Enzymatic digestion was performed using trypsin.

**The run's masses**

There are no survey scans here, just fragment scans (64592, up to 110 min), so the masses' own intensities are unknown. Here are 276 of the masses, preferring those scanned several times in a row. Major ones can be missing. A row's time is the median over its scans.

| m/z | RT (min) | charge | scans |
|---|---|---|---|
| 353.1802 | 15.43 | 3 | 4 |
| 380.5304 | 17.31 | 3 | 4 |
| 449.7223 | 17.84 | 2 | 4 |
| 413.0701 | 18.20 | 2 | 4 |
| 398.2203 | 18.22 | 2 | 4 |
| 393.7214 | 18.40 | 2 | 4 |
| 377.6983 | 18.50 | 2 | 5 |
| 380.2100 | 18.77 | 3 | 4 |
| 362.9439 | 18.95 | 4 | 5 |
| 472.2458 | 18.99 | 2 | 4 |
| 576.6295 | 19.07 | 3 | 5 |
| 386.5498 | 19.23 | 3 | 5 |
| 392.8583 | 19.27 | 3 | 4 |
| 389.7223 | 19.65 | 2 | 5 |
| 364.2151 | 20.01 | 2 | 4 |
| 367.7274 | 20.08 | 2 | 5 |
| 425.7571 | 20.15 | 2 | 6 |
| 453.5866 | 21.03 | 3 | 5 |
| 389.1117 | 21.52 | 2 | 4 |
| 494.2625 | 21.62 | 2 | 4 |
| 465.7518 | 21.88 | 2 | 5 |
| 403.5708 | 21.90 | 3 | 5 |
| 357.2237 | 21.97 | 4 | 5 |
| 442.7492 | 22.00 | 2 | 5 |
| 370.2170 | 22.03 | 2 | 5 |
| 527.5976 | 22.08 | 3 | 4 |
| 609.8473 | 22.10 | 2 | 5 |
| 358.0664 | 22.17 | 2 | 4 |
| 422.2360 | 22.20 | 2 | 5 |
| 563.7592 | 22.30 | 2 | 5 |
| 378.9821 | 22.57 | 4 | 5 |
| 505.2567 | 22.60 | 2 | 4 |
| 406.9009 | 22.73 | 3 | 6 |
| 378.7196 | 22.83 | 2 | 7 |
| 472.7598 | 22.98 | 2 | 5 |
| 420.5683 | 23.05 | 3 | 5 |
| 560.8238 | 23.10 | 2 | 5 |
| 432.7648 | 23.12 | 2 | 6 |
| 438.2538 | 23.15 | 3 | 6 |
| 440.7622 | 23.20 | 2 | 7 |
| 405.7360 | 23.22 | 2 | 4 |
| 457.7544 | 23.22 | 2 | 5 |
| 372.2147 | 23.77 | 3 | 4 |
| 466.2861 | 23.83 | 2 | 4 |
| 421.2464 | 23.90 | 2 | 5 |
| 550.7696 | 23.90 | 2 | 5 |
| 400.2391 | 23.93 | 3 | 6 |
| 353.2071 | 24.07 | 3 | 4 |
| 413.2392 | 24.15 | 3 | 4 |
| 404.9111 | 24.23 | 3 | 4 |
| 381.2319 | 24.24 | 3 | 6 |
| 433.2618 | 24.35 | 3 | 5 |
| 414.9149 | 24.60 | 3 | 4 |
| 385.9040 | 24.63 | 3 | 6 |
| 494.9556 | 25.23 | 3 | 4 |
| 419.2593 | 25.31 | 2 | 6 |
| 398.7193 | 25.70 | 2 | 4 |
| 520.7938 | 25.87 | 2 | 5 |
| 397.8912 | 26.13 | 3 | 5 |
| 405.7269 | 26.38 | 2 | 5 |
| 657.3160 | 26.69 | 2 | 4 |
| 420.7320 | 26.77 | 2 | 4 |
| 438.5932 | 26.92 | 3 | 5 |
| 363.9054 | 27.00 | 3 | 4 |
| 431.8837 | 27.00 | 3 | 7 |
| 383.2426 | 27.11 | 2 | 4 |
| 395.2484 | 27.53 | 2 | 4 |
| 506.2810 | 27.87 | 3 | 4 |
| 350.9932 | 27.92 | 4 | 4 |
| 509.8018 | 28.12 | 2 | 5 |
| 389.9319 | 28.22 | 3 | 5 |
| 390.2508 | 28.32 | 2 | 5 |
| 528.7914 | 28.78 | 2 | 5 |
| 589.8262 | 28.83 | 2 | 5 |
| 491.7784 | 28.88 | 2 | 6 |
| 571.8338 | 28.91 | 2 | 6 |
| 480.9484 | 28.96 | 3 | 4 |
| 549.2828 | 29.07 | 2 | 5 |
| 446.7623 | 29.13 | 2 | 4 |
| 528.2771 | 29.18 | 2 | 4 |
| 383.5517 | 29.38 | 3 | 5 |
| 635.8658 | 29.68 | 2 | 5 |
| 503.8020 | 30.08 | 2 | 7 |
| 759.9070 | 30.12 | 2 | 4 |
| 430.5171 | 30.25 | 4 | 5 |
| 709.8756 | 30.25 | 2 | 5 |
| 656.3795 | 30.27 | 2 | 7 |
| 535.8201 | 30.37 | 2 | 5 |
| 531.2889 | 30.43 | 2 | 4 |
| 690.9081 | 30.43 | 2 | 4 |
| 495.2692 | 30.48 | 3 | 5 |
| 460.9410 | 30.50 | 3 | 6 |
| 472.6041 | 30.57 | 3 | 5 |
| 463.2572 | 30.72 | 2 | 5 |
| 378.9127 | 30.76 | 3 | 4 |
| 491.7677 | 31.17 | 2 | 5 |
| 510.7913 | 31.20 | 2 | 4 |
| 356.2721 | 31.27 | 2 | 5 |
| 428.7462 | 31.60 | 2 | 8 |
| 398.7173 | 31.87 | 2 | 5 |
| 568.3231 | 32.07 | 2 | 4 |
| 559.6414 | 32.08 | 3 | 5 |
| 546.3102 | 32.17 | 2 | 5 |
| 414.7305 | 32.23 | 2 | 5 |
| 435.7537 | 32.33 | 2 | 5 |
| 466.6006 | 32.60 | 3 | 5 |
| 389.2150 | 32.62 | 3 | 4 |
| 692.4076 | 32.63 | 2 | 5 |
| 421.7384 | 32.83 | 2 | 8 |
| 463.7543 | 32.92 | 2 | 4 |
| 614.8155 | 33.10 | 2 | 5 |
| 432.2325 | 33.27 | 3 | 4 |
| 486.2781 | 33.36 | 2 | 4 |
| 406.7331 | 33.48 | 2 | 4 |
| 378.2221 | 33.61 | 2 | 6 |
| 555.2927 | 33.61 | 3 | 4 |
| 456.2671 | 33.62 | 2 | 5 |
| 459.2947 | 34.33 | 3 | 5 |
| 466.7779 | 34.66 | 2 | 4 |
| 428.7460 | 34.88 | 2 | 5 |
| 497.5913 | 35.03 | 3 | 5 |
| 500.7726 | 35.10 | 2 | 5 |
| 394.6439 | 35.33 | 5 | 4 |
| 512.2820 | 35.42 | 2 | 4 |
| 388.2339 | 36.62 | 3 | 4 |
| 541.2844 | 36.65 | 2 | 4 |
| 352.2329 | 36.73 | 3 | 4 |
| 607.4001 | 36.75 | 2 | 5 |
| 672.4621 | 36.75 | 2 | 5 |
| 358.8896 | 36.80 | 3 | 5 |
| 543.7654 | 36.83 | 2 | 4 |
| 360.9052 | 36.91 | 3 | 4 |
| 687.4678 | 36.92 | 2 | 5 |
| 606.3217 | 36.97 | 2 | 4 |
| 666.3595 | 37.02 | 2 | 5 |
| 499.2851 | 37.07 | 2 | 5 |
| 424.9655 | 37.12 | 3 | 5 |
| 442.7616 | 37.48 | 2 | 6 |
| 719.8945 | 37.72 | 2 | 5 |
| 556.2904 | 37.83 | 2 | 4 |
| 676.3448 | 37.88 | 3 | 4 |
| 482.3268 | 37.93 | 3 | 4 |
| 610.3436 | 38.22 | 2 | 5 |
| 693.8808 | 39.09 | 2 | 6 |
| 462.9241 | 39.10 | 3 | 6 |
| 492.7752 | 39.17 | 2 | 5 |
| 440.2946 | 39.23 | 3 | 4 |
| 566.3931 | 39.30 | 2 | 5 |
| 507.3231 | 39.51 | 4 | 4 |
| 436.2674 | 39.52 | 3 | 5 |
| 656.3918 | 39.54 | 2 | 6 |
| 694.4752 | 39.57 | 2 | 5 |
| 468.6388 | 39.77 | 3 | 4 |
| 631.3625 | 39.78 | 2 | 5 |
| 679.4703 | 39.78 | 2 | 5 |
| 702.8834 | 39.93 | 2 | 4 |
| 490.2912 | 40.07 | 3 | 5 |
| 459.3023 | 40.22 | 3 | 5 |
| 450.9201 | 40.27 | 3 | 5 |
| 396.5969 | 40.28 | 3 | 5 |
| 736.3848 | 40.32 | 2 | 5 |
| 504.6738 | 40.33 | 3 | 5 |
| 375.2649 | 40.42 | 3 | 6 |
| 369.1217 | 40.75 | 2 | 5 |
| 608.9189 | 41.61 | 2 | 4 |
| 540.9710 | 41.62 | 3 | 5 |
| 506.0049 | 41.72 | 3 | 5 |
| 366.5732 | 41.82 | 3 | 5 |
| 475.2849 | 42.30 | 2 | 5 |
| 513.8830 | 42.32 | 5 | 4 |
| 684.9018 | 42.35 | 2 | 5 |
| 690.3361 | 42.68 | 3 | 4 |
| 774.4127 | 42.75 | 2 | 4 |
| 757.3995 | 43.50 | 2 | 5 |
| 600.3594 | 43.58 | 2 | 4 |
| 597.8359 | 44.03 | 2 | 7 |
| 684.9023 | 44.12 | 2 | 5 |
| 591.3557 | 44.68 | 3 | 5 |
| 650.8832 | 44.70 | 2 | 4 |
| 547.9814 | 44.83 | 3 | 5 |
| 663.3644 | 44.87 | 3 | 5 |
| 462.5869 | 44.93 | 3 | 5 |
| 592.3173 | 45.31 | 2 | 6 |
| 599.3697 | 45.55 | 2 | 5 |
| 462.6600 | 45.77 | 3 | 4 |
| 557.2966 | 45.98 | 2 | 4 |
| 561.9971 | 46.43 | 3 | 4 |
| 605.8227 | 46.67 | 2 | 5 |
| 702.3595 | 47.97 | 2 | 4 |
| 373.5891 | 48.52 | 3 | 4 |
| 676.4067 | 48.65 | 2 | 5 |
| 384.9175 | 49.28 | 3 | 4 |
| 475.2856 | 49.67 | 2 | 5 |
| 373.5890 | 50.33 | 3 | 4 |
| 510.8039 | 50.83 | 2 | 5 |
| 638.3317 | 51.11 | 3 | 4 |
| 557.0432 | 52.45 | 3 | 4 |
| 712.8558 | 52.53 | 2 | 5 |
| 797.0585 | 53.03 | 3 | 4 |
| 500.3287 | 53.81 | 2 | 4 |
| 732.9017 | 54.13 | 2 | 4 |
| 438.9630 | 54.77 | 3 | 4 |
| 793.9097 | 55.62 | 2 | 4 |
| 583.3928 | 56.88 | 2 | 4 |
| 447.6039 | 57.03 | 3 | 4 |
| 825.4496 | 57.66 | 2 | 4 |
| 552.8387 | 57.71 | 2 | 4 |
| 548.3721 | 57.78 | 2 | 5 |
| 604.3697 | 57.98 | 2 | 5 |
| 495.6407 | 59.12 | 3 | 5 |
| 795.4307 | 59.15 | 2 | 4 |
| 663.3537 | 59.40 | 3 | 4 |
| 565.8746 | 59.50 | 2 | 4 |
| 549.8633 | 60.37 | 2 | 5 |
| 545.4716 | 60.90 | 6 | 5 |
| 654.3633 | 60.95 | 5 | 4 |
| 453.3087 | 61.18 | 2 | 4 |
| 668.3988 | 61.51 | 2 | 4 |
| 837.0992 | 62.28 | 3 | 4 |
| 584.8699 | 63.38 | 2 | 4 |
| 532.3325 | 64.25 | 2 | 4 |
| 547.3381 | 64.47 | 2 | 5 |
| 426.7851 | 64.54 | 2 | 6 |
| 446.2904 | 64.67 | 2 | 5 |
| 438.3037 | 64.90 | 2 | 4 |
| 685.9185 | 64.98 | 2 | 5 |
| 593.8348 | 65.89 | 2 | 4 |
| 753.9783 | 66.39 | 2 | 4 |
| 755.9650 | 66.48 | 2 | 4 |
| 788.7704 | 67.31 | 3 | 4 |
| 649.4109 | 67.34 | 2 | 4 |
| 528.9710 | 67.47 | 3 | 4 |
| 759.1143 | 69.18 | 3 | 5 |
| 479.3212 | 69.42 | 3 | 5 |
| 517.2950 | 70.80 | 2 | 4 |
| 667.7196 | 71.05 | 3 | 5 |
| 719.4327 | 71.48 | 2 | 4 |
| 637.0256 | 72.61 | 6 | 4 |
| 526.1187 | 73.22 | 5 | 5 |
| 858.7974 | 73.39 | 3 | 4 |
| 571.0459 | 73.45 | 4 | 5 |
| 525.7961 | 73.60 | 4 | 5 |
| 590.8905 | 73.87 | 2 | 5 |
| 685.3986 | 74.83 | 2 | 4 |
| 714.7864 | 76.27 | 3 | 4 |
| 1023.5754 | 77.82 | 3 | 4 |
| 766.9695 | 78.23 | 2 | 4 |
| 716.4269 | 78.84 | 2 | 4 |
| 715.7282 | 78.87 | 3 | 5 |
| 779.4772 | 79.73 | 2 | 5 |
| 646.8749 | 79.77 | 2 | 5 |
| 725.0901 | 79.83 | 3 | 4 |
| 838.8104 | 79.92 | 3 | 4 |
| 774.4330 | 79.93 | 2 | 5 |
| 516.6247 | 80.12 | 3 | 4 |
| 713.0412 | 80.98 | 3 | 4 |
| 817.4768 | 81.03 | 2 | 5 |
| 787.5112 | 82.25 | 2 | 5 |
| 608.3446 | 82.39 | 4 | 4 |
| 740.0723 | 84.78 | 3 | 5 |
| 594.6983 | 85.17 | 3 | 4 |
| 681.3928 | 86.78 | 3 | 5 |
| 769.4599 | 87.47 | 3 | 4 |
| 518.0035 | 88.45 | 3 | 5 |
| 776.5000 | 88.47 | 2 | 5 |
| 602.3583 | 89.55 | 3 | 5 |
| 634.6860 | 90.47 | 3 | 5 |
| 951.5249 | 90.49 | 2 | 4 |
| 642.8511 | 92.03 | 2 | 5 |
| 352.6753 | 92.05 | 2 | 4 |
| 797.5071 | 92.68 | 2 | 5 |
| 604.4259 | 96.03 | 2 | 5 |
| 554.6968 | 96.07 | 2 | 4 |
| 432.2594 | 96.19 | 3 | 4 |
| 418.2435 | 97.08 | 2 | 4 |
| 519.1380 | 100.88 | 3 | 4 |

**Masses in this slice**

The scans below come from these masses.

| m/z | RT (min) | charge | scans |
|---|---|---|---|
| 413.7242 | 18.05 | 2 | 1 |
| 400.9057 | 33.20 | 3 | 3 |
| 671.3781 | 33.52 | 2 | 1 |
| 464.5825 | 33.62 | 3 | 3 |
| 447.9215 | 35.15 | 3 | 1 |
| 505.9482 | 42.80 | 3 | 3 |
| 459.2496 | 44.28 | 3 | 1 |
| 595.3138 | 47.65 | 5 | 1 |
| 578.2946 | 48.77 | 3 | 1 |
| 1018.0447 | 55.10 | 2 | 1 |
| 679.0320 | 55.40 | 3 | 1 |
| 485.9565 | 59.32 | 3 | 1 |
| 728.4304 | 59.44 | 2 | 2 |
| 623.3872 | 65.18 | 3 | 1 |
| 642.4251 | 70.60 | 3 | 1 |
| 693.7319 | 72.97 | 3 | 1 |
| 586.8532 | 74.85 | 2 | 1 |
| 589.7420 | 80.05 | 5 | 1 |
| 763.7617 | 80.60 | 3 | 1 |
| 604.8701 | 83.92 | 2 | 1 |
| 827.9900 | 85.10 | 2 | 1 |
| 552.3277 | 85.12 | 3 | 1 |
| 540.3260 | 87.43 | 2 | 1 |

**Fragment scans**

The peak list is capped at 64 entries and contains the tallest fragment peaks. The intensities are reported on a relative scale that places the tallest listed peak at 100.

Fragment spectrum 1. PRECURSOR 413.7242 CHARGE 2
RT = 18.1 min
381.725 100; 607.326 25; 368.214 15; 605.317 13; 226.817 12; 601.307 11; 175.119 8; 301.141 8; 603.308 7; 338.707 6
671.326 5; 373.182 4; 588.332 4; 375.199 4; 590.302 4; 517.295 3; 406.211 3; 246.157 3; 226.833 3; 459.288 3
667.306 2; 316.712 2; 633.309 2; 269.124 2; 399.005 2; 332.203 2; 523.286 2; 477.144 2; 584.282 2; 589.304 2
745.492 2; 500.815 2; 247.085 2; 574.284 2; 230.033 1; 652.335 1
What each peak is: nothing assigned
Sequence: no peptide assigned

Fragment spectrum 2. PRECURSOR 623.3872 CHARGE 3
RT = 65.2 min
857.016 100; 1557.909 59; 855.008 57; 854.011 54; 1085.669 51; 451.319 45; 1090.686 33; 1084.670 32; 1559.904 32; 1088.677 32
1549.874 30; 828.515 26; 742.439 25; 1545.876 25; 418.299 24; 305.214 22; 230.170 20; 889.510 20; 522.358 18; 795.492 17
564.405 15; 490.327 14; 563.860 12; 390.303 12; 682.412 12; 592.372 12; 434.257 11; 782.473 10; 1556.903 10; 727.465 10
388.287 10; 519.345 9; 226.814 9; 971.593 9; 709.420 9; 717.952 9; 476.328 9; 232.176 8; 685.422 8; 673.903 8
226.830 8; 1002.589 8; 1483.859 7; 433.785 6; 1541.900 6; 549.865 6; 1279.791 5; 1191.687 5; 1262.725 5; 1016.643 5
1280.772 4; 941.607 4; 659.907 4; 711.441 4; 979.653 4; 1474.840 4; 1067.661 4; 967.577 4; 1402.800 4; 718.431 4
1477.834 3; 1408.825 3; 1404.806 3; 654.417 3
What each peak is: 451.319 (y1) | 522.358 (y2) | 685.422 (y3) | 742.439 (y4) | 889.510 (y5) | 1002.589 (y6) | 717.952 (y7(2+)) | 434.257 (b1) | 433.785 (b2(2+)) | 979.653 (b3) | 490.327 (b3(2+)) | 563.860 (b4(2+)) | 592.372 (b5(2+)) | 673.903 (b6(2+)) | 709.420 (b7(2+)) | 305.214 (cleaved tag)
Sequence: [+304.2071]-EK[+304.2071]LFGYAK[+304.2071], probability 99%

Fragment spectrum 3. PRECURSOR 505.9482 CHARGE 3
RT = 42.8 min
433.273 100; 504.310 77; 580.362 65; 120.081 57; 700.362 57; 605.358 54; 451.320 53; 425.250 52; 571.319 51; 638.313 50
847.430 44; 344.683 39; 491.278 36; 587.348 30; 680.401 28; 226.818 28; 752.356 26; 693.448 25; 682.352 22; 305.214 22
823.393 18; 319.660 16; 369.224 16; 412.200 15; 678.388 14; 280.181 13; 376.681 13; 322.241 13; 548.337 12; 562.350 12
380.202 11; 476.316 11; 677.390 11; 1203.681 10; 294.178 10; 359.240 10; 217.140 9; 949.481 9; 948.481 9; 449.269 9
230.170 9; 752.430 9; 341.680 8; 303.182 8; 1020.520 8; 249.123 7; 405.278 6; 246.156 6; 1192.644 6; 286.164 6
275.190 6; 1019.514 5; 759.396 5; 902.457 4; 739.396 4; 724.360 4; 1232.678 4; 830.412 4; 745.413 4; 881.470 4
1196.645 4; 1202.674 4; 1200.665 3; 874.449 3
What each peak is: 451.320 (y1) | 580.362 (y2) | 693.448 (y3) | 491.278 (b2) | 638.313 (b3) | 752.356 (b4) | 823.393 (b5) | 562.350 (y2-18) | 759.396 (b5-64) | 724.360 (a4) | 305.214 (cleaved tag)
Sequence: [+304.2071]-EGM[+15.9949]NAIEK[+304.2071], probability 99%

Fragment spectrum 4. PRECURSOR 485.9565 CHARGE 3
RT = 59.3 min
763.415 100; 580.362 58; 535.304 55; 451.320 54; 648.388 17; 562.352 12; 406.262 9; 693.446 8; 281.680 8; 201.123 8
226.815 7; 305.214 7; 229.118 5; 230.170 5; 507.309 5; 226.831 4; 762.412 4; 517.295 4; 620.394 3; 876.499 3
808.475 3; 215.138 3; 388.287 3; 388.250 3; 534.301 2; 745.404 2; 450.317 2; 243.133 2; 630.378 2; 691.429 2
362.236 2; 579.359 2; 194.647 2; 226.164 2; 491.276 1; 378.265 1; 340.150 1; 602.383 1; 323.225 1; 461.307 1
What each peak is: 451.320 (y1) | 226.164 (y1(2+)) | 580.362 (y2) | 693.446 (y3) | 808.475 (y4) | 406.262 (b1) | 535.304 (b2) | 648.388 (b3) | 763.415 (b4) | 876.499 (b5) | 562.352 (y2-18) | 281.680 (y2-18(2+)) | 517.295 (b2-18) | 630.378 (b3-18) | 745.404 (b4-18) | 378.265 (a1) | 507.309 (a2) | 620.394 (a3) | 201.123 (internal LD-28) | 215.138 (internal EL-28) | 229.118 (internal LD) | 243.133 (internal EL) | 305.214 (cleaved tag)
Sequence: [+304.2071]-TELDIEK[+304.2071], probability 99%

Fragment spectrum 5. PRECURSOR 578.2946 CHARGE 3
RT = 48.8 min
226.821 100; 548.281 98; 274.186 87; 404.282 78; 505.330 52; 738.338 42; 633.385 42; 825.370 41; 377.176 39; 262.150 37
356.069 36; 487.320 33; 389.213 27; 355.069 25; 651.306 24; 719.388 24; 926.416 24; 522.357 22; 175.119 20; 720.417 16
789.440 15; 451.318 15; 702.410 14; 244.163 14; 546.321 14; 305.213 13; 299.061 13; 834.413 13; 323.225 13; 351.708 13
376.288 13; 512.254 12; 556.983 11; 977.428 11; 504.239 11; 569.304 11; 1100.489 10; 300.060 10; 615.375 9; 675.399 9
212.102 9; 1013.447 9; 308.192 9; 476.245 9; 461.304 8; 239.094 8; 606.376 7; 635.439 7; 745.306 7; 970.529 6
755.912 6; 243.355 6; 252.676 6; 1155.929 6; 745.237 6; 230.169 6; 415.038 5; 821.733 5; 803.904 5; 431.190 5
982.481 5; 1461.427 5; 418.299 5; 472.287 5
What each peak is: 175.119 (y1) | 274.186 (y2) | 389.213 (y3) | 504.239 (y4) | 651.306 (y5) | 738.338 (y6) | 825.370 (y7) | 926.416 (y8) | 1013.447 (y9) | 1100.489 (y10) | 404.282 (b1) | 505.330 (b2) | 633.385 (b3) | 720.417 (b4) | 487.320 (b2-18) | 615.375 (b3-18) | 702.410 (b4-18) | 789.440 (b5-18) | 376.288 (a1) | 305.213 (cleaved tag)
Sequence: [+304.2071]-VTQSSTSSFDDVR, probability 99%

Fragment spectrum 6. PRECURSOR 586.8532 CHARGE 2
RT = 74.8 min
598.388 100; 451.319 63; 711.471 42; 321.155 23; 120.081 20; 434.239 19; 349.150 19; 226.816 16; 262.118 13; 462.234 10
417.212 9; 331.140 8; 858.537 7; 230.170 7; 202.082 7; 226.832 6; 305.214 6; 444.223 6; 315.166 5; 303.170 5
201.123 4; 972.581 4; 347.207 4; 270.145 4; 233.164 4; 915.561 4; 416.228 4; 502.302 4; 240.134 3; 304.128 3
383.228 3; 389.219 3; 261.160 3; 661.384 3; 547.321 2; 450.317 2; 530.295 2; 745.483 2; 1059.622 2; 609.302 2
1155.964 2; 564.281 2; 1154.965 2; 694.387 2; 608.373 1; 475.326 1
What each peak is: 451.319 (y1) | 598.388 (y2) | 711.471 (y3) | 858.537 (y4) | 915.561 (y5) | 972.581 (y6) | 1059.622 (y7) | 201.123 (b2) | 315.166 (b4) | 462.234 (b5) | 240.134 (b3-18) | 444.223 (b5-18) | 434.239 (a5) | 202.082 (internal SGG) | 233.164 (internal FL-28) | 261.160 (internal FL) | 262.118 (internal GGF) | 349.150 (internal SGGF) | 120.081 (immonium F) | 305.214 (cleaved tag)
Sequence: LSGGFLFK[+304.2071], probability 99%

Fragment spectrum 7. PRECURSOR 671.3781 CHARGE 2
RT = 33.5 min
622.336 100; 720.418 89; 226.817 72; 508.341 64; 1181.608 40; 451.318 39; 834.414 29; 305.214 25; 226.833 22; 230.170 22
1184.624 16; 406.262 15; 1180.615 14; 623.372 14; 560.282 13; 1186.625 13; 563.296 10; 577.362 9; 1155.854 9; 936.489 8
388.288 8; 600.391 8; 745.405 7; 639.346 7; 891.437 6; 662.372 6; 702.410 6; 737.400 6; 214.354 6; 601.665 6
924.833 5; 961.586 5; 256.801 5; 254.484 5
What each peak is: 451.318 (y1) | 508.341 (y2) | 623.372 (y3) | 720.418 (y4) | 936.489 (y6) | 406.262 (b1) | 622.336 (b3) | 834.414 (b5) | 891.437 (b6) | 702.410 (y4-18) | 662.372 (precursor-18(2+)) | 305.214 (cleaved tag)
Sequence: [+304.2071]-TTDPDGK[+304.2071], probability 99%

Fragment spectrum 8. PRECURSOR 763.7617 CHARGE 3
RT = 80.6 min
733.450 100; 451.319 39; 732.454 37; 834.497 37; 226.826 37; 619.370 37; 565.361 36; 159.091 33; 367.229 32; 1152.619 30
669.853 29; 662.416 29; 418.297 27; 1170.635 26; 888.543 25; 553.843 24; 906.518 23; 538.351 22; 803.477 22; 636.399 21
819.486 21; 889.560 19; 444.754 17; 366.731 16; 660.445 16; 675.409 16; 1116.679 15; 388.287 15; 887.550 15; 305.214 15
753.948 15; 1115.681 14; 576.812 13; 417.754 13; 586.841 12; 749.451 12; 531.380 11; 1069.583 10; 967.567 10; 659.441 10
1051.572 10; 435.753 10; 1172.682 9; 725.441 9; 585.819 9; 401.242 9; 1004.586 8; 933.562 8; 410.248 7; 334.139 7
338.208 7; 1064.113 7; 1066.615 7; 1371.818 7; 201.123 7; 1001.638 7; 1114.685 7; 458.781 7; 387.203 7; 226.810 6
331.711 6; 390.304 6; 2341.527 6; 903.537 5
What each peak is: 451.319 (y1) | 565.361 (y2) | 636.399 (y3) | 733.450 (y4) | 367.229 (y4(2+)) | 834.497 (y5) | 417.754 (y5(2+)) | 933.562 (y6) | 619.370 (b3) | 732.454 (b4) | 819.486 (b5) | 906.518 (b6) | 1069.583 (b7) | 1170.635 (b8) | 1051.572 (b7-18) | 1152.619 (b8-18) | 201.123 (internal IS) | 387.203 (internal TWV) | 159.091 (immonium W) | 305.214 (cleaved tag)
Sequence: [+304.2071]-SLNISSYTWVTPANK[+304.2071], probability 98%

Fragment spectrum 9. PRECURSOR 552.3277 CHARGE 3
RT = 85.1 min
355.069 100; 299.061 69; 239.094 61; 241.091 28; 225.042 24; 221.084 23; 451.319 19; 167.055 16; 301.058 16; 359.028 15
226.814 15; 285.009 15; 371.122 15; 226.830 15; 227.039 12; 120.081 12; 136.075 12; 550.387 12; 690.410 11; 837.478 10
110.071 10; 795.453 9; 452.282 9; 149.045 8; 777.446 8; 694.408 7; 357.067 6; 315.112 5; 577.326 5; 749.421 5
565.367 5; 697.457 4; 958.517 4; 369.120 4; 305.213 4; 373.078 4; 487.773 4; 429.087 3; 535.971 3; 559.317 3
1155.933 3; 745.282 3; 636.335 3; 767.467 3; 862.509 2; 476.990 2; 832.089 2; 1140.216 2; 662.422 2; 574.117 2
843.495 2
What each peak is: 451.319 (y1) | 550.387 (y2) | 697.457 (y3) | 452.282 (b1) | 565.367 (b2) | 694.408 (b3) | 795.453 (b4) | 958.517 (b5) | 843.495 (y4-17) | 777.446 (b4-18) | 120.081 (immonium F) | 136.075 (immonium Y) | 305.213 (cleaved tag)
Sequence: [+304.2071]-FIETYFVK[+304.2071], probability 99%

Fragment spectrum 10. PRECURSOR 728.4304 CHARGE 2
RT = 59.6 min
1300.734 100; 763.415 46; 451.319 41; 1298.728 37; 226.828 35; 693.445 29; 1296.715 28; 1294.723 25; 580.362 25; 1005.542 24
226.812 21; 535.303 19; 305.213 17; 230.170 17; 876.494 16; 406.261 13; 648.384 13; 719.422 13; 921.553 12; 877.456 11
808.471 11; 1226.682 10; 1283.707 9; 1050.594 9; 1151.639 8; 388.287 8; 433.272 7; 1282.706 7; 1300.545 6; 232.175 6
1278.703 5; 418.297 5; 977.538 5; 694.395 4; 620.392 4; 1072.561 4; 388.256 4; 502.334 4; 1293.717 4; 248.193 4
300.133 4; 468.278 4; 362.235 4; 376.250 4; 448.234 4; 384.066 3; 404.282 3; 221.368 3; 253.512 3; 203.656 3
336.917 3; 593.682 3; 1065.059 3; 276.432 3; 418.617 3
The same neutral mass as scan 4, at another charge and at about the same time. The peaks in common include scan 4's b2, b3, b4, b5, y1, y2, y3 and y4.
What each peak is: 451.319 (y1) | 580.362 (y2) | 693.445 (y3) | 808.471 (y4) | 921.553 (y5) | 1050.594 (y6) | 406.261 (b1) | 535.303 (b2) | 648.384 (b3) | 763.415 (b4) | 876.494 (b5) | 1005.542 (b6) | 620.392 (a3) | 977.538 (a6) | 719.422 (precursor-18(2+)) | 305.213 (cleaved tag)
Sequence: [+304.2071]-TELDIEK[+304.2071], probability 99%

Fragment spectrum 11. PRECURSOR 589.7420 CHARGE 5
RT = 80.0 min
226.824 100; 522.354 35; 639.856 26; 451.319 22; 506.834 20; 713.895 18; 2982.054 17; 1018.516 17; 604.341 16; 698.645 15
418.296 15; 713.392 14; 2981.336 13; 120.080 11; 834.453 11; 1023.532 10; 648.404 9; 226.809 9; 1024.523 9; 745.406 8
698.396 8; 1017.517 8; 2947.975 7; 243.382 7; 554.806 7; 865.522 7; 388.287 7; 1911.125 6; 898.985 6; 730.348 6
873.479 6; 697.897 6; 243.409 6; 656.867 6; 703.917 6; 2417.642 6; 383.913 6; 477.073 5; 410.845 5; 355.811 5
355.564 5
What each peak is: 451.319 (y1) | 506.834 (y3(2+)) | 383.913 (y4(3+)) | 703.917 (y6(2+)) | 554.806 (b7(2+)) | 604.341 (b8(2+)) | 639.856 (b9(2+)) | 713.392 (b10(2+)) | 834.453 (b12(2+)) | 120.080 (immonium F) | 713.895 (b10(2+) 13C)
Sequence: [+304.2071]-ANYRDALVAFLEQHK[+304.2071]EK[+304.2071], probability 99%

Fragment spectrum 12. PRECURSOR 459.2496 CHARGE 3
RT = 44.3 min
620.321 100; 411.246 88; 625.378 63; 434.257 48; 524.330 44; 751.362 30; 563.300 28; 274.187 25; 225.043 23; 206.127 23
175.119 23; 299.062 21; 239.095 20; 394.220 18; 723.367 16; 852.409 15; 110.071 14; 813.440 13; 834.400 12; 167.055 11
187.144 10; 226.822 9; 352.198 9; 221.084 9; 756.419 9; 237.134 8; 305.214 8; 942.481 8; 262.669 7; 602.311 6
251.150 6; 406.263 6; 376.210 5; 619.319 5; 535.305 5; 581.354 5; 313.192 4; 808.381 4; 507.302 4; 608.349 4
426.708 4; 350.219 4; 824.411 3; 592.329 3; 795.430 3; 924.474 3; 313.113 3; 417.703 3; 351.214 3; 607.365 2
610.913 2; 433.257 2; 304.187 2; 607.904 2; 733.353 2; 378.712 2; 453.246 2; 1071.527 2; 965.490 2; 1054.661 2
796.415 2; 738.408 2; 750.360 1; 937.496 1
What each peak is: 175.119 (y1) | 274.187 (y2) | 411.246 (y3) | 206.127 (y3(2+)) | 524.330 (y4) | 262.669 (y4(2+)) | 625.378 (y5) | 313.192 (y5(2+)) | 756.419 (y6) | 378.712 (y6(2+)) | 813.440 (y7) | 942.481 (y8) | 434.257 (b1) | 563.300 (b2) | 620.321 (b3) | 751.362 (b4) | 852.409 (b5) | 965.490 (b6) | 394.220 (y3-17) | 507.302 (y4-17) | 607.365 (y5-18) | 608.349 (y5-17) | 304.187 (y5-18(2+)) | 738.408 (y6-18) | 795.430 (y7-18) | 796.415 (y7-17) | 924.474 (y8-18) | 602.311 (b3-18) | 733.353 (b4-18) | 834.400 (b5-18) | 406.263 (a1) | 535.305 (a2) | 592.329 (a3) | 723.367 (a4) | 824.411 (a5) | 937.496 (a6) | 453.246 (precursor-18(3+)) | 237.134 (internal HV) | 251.150 (internal IH) | 350.219 (internal IHV) | 352.198 (internal TIH) | 110.071 (immonium H) | 305.214 (cleaved tag)
Sequence: [+304.2071]-EEGMTIHVR, probability 99%

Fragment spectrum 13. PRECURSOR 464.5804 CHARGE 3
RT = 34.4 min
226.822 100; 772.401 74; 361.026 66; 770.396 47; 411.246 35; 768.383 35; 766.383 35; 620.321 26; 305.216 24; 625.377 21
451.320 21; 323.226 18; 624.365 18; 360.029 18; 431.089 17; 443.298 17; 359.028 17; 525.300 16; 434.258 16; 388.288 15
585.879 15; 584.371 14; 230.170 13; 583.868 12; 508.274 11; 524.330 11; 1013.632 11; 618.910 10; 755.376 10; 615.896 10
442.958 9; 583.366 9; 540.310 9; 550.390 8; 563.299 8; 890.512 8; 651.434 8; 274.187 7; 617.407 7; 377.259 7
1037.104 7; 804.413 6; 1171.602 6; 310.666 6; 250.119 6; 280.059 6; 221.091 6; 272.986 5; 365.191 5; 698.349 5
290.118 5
Compared with scan 12, the neutral mass is about 15.99 Da heavier. The peaks in common include that scan's b1, b2, b3, y2, y3, y4 and y5.
What each peak is: 274.187 (y2) | 411.246 (y3) | 524.330 (y4) | 625.377 (y5) | 434.258 (b1) | 563.299 (b2) | 620.321 (b3) | 305.216 (cleaved tag)
Sequence: [+304.2071]-EEGM[+15.9949]TIHVR, probability 99%

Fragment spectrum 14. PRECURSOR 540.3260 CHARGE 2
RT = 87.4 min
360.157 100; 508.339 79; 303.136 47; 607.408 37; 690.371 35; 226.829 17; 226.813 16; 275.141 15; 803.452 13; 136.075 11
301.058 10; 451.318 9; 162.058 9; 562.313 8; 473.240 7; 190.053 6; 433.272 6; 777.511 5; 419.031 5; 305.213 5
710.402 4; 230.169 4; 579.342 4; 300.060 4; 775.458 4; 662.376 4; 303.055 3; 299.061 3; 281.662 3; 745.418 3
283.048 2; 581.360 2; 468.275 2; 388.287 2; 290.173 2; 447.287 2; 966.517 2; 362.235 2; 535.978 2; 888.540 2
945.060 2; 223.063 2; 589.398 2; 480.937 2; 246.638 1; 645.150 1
What each peak is: 451.318 (y1) | 508.339 (y2) | 607.408 (y3) | 777.511 (y5) | 190.053 (b1) | 303.136 (b2) | 360.157 (b3) | 473.240 (b4) | 589.398 (y3-18) | 162.058 (a1) | 275.141 (a2) | 305.213 (cleaved tag)
Sequence: [+42.0106]-M[+15.9949]IGLVGK[+304.2071], probability 99%

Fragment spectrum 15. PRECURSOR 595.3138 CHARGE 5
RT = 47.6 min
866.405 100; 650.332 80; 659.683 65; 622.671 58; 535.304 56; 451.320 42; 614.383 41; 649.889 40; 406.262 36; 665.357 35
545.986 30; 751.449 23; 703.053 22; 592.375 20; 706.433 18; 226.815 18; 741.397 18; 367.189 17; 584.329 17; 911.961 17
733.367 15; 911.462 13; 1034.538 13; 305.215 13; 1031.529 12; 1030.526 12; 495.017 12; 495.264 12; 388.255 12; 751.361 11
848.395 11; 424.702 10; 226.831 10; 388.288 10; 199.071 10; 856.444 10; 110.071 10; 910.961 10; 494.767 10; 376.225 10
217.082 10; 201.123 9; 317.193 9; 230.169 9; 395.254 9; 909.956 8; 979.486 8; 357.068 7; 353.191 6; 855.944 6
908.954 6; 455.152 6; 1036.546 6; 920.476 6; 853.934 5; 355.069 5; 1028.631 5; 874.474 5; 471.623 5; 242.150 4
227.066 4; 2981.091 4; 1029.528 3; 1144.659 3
What each peak is: 451.320 (y1) | 614.383 (y2) | 751.449 (y3) | 376.225 (y3(2+)) | 592.375 (y4(2+)) | 395.254 (y4(3+)) | 649.889 (y5(2+)) | 706.433 (y6(2+)) | 545.986 (y8(3+)) | 584.329 (y9(3+)) | 622.671 (y10(3+)) | 665.357 (y11(3+)) | 703.053 (y12(3+)) | 741.397 (y13(3+)) | 406.262 (b1) | 535.304 (b2) | 650.332 (b3) | 866.405 (b5) | 979.486 (b6) | 733.367 (b4-18) | 848.395 (b5-18) | 199.071 (internal DT-18) | 217.082 (internal DT) | 242.150 (internal LQ) | 455.152 (internal DDSH) | 110.071 (immonium H) | 305.215 (cleaved tag)
Sequence: [+304.2071]-TEDTDLQDDSHIDK[+304.2071]HYK[+304.2071], probability 99%

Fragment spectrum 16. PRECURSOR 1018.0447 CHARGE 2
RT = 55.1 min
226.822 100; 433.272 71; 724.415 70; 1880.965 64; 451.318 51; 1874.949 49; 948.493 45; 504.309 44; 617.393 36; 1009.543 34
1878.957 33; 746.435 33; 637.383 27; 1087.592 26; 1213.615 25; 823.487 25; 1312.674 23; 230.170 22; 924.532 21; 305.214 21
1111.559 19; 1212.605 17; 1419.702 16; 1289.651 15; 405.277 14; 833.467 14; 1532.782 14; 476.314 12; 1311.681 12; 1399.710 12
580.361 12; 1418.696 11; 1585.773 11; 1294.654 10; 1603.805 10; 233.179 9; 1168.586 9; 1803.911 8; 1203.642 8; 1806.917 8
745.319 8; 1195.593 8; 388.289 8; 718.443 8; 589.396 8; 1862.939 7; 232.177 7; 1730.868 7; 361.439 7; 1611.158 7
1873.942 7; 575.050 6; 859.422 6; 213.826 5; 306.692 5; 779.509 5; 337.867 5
What each peak is: 451.318 (y1) | 580.361 (y2) | 637.383 (y3) | 724.415 (y4) | 823.487 (y5) | 924.532 (y6) | 1087.592 (y7) | 1289.651 (y9) | 1418.696 (y10) | 433.272 (b1) | 504.309 (b2) | 617.393 (b3) | 746.435 (b4) | 833.467 (b5) | 948.493 (b6) | 1111.559 (b7) | 1212.605 (b8) | 1311.681 (b9) | 1294.654 (b9-17) | 405.277 (a1) | 476.314 (a2) | 589.396 (a3) | 718.443 (a4) | 305.214 (cleaved tag) | 1213.615 (b8 13C) | 1419.702 (y10 13C)
Sequence: [+304.2071]-QALESDYTVSGEK[+304.2071], probability 99%

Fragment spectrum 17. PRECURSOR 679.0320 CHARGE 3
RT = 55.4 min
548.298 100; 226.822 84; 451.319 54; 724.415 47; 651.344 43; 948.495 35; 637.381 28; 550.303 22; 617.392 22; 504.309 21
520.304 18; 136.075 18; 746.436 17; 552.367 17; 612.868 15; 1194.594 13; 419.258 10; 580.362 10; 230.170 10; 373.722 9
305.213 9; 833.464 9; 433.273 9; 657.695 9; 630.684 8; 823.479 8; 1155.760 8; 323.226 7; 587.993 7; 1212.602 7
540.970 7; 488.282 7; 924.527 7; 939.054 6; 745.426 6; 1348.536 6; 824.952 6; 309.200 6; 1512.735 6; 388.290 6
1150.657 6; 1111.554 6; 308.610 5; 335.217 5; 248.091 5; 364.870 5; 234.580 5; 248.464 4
Same neutral mass as scan 16, at another charge and at about the same time. The peaks in common include scan 16's b7, b8, y1, y2, y3, y4, y5 and y6.
What each peak is: 451.319 (y1) | 580.362 (y2) | 637.381 (y3) | 724.415 (y4) | 823.479 (y5) | 924.527 (y6) | 433.273 (b1) | 504.309 (b2) | 617.392 (b3) | 746.436 (b4) | 833.464 (b5) | 948.495 (b6) | 1111.554 (b7) | 1212.602 (b8) | 1194.594 (b8-18) | 136.075 (immonium Y) | 305.213 (cleaved tag)
Sequence: [+304.2071]-QALESDYTVSGEK[+304.2071], probability 99%

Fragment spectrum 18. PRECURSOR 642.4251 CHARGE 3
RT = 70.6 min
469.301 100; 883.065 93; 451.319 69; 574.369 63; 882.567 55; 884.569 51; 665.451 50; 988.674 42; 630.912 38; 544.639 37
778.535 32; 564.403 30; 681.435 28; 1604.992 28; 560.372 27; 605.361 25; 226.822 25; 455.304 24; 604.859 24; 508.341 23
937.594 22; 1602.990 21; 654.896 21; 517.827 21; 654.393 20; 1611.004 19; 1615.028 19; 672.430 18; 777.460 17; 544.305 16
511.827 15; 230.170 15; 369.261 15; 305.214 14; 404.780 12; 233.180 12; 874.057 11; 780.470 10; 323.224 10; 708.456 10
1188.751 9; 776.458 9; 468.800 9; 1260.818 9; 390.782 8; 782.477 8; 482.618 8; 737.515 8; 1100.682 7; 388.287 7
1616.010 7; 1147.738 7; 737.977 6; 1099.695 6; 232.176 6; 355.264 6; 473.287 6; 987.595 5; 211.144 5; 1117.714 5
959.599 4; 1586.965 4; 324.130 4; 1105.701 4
What each peak is: 451.319 (y1) | 564.403 (y2) | 665.451 (y3) | 778.535 (y4) | 988.674 (y6) | 1117.714 (y7) | 1188.751 (y8) | 737.515 (b1) | 369.261 (b1(2+)) | 404.780 (b2(2+)) | 937.594 (b3) | 469.301 (b3(2+)) | 517.827 (b4(2+)) | 1147.738 (b5) | 574.369 (b5(2+)) | 1260.818 (b6) | 630.912 (b6(2+)) | 681.435 (b7(2+)) | 737.977 (b8(2+)) | 1099.695 (y7-18) | 1100.682 (y7-17) | 672.430 (b7-18(2+)) | 211.144 (internal PL) | 305.214 (cleaved tag)
Sequence: [+304.2071]-K[+304.2071]AEPLLTLK[+304.2071], probability 99%

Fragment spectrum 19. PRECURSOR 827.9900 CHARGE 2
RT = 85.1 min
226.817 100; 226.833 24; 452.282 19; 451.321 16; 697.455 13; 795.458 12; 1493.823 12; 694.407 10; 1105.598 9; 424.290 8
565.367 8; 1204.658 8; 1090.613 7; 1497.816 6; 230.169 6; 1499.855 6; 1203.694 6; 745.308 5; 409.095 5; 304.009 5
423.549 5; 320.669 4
The same neutral mass as scan 9, at another charge and at about the same time. The peaks in common include that scan's b1, b2, b3, b4, y1 and y3.
What each peak is: 451.321 (y1) | 697.455 (y3) | 1090.613 (y6) | 1203.694 (y7) | 452.282 (b1) | 565.367 (b2) | 694.407 (b3) | 795.458 (b4) | 1105.598 (b6) | 1204.658 (b7) | 424.290 (a1)
Sequence: [+304.2071]-FIETYFVK[+304.2071], probability 99%

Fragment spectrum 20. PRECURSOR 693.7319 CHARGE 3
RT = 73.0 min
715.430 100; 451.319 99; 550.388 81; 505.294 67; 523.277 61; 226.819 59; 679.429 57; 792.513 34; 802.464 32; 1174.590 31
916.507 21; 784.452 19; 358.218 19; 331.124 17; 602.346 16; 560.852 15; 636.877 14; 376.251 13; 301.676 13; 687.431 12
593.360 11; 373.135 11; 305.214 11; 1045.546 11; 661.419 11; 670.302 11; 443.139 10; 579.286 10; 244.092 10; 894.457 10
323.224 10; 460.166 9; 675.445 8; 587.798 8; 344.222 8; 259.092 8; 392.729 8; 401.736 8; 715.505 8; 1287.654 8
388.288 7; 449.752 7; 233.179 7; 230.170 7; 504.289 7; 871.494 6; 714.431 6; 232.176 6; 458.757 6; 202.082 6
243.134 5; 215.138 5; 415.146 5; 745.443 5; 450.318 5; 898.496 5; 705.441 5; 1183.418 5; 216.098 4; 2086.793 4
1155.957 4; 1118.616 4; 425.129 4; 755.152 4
What each peak is: 451.319 (y1) | 550.388 (y2) | 679.429 (y3) | 792.513 (y4) | 376.251 (b1) | 505.294 (b2) | 602.346 (b3) | 715.430 (b4) | 802.464 (b5) | 916.507 (b6) | 1045.546 (b7) | 1174.590 (b8) | 661.419 (y3-18) | 784.452 (b5-18) | 898.496 (b6-18) | 687.431 (a4) | 202.082 (internal SN) | 215.138 (internal EL-28) | 216.098 (internal NE-28) | 243.134 (internal EL) | 244.092 (internal NE) | 259.092 (internal EE) | 331.124 (internal SNE) | 373.135 (internal NEE) | 460.166 (internal SNEE) | 670.302 (internal PISNEE) | 305.214 (cleaved tag)
Sequence: [+304.2071]-AQ[+0.9840]PISNEELLEVK[+304.2071], probability 99%

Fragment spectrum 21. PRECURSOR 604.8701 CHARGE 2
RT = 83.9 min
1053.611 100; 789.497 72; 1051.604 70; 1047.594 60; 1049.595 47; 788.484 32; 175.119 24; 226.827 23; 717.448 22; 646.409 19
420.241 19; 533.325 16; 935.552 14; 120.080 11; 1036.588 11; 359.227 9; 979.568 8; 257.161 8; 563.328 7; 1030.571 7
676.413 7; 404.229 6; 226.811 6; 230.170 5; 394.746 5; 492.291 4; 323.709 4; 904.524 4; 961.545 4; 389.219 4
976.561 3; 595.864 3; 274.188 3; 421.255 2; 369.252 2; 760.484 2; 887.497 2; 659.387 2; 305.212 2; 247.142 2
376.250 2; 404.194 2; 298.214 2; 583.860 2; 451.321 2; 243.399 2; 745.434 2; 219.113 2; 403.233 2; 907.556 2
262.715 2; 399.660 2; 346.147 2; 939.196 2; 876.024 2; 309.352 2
What each peak is: 175.119 (y1) | 274.188 (y2) | 421.255 (y3) | 492.291 (y4) | 563.328 (y5) | 676.413 (y6) | 789.497 (y7) | 420.241 (b1) | 533.325 (b2) | 646.409 (b3) | 717.448 (b4) | 788.484 (b5) | 935.552 (b6) | 257.161 (y2-17) | 404.229 (y3-17) | 659.387 (y6-17) | 760.484 (a5) | 907.556 (a6) | 595.864 (precursor-18(2+)) | 298.214 (internal IIA) | 369.252 (internal IIAA) | 389.219 (internal AAFV) | 403.233 (internal IAAF) | 120.080 (immonium F) | 305.212 (cleaved tag)
Sequence: [+304.2071]-DIIAAFVR, probability 99%

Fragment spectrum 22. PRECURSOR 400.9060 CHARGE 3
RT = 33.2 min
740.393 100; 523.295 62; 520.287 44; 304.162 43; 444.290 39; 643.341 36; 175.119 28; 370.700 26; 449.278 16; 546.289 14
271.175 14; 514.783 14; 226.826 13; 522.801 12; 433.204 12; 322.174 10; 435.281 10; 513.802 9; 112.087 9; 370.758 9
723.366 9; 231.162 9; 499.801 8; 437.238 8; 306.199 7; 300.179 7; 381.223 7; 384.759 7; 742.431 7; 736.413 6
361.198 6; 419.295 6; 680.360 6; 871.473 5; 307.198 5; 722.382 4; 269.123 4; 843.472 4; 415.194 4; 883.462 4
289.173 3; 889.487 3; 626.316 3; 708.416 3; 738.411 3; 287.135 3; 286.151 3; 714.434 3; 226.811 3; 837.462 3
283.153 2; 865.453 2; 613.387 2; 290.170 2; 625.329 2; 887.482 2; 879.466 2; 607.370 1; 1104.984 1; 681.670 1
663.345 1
What each peak is: 175.119 (y1) | 304.162 (y2) | 433.204 (y3) | 546.289 (y4) | 643.341 (y5) | 322.174 (y5(2+)) | 740.393 (y6) | 370.700 (y6(2+)) | 231.162 (b1(2+)) | 384.759 (b4(2+)) | 449.278 (b5(2+)) | 513.802 (b6(2+)) | 286.151 (y2-18) | 287.135 (y2-17) | 415.194 (y3-18) | 625.329 (y5-18) | 626.316 (y5-17) | 722.382 (y6-18) | 723.366 (y6-17) | 271.175 (b2-17(2+)) | 437.238 (internal PPLE) | 112.087 (immonium R-17)
Sequence: [+304.2071]-RPPLEER, probability 99%

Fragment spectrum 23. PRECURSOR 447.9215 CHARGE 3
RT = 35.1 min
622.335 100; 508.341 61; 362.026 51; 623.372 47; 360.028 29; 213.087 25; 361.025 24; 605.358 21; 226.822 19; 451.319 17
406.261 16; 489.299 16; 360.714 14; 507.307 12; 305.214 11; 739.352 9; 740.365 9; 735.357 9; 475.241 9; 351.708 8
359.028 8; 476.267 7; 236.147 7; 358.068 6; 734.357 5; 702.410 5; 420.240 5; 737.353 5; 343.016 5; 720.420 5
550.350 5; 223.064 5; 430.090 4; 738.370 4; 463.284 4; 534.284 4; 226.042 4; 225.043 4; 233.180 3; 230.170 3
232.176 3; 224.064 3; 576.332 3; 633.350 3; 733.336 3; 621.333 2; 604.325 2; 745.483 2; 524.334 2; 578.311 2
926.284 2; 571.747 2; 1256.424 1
The same neutral mass as scan 7, in a different charge state, but 2 min later. The peaks in common include that scan's b1, b3, y1, y2, y3 and y4.
What each peak is: 451.319 (y1) | 508.341 (y2) | 623.372 (y3) | 720.420 (y4) | 360.714 (y4(2+)) | 406.261 (b1) | 507.307 (b2) | 622.335 (b3) | 605.358 (y3-18) | 702.410 (y4-18) | 351.708 (y4-18(2+)) | 489.299 (b2-18) | 604.325 (b3-18) | 213.087 (internal DP) | 305.214 (cleaved tag)
Sequence: [+304.2071]-TTDPDGK[+304.2071], probability 99%

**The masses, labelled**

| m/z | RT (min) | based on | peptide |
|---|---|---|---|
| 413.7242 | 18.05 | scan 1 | unlabelled |
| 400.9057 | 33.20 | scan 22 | [+304.2071]-RPPLEER |
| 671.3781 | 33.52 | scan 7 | [+304.2071]-TTDPDGK[+304.2071] |
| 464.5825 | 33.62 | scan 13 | [+304.2071]-EEGM[+15.9949]TIHVR |
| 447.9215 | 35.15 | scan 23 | [+304.2071]-TTDPDGK[+304.2071] |
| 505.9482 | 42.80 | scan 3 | [+304.2071]-EGM[+15.9949]NAIEK[+304.2071] |
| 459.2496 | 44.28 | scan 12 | [+304.2071]-EEGMTIHVR |
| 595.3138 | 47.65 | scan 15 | [+304.2071]-TEDTDLQDDSHIDK[+304.2071]HYK[+304.2071] |
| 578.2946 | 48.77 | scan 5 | [+304.2071]-VTQSSTSSFDDVR |
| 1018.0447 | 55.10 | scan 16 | [+304.2071]-QALESDYTVSGEK[+304.2071] |
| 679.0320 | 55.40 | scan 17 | [+304.2071]-QALESDYTVSGEK[+304.2071] |
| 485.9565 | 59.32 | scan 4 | [+304.2071]-TELDIEK[+304.2071] |
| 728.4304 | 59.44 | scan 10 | [+304.2071]-TELDIEK[+304.2071] |
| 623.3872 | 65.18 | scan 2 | [+304.2071]-EK[+304.2071]LFGYAK[+304.2071] |
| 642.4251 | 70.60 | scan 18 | [+304.2071]-K[+304.2071]AEPLLTLK[+304.2071] |
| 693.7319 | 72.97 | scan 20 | [+304.2071]-AQ[+0.9840]PISNEELLEVK[+304.2071] |
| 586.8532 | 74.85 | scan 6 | LSGGFLFK[+304.2071] |
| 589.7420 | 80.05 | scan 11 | [+304.2071]-ANYRDALVAFLEQHK[+304.2071]EK[+304.2071] |
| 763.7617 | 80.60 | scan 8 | [+304.2071]-SLNISSYTWVTPANK[+304.2071] |
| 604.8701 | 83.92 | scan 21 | [+304.2071]-DIIAAFVR |
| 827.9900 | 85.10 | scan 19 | [+304.2071]-FIETYFVK[+304.2071] |
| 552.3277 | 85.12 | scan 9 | [+304.2071]-FIETYFVK[+304.2071] |
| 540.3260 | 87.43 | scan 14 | [+42.0106]-M[+15.9949]IGLVGK[+304.2071] |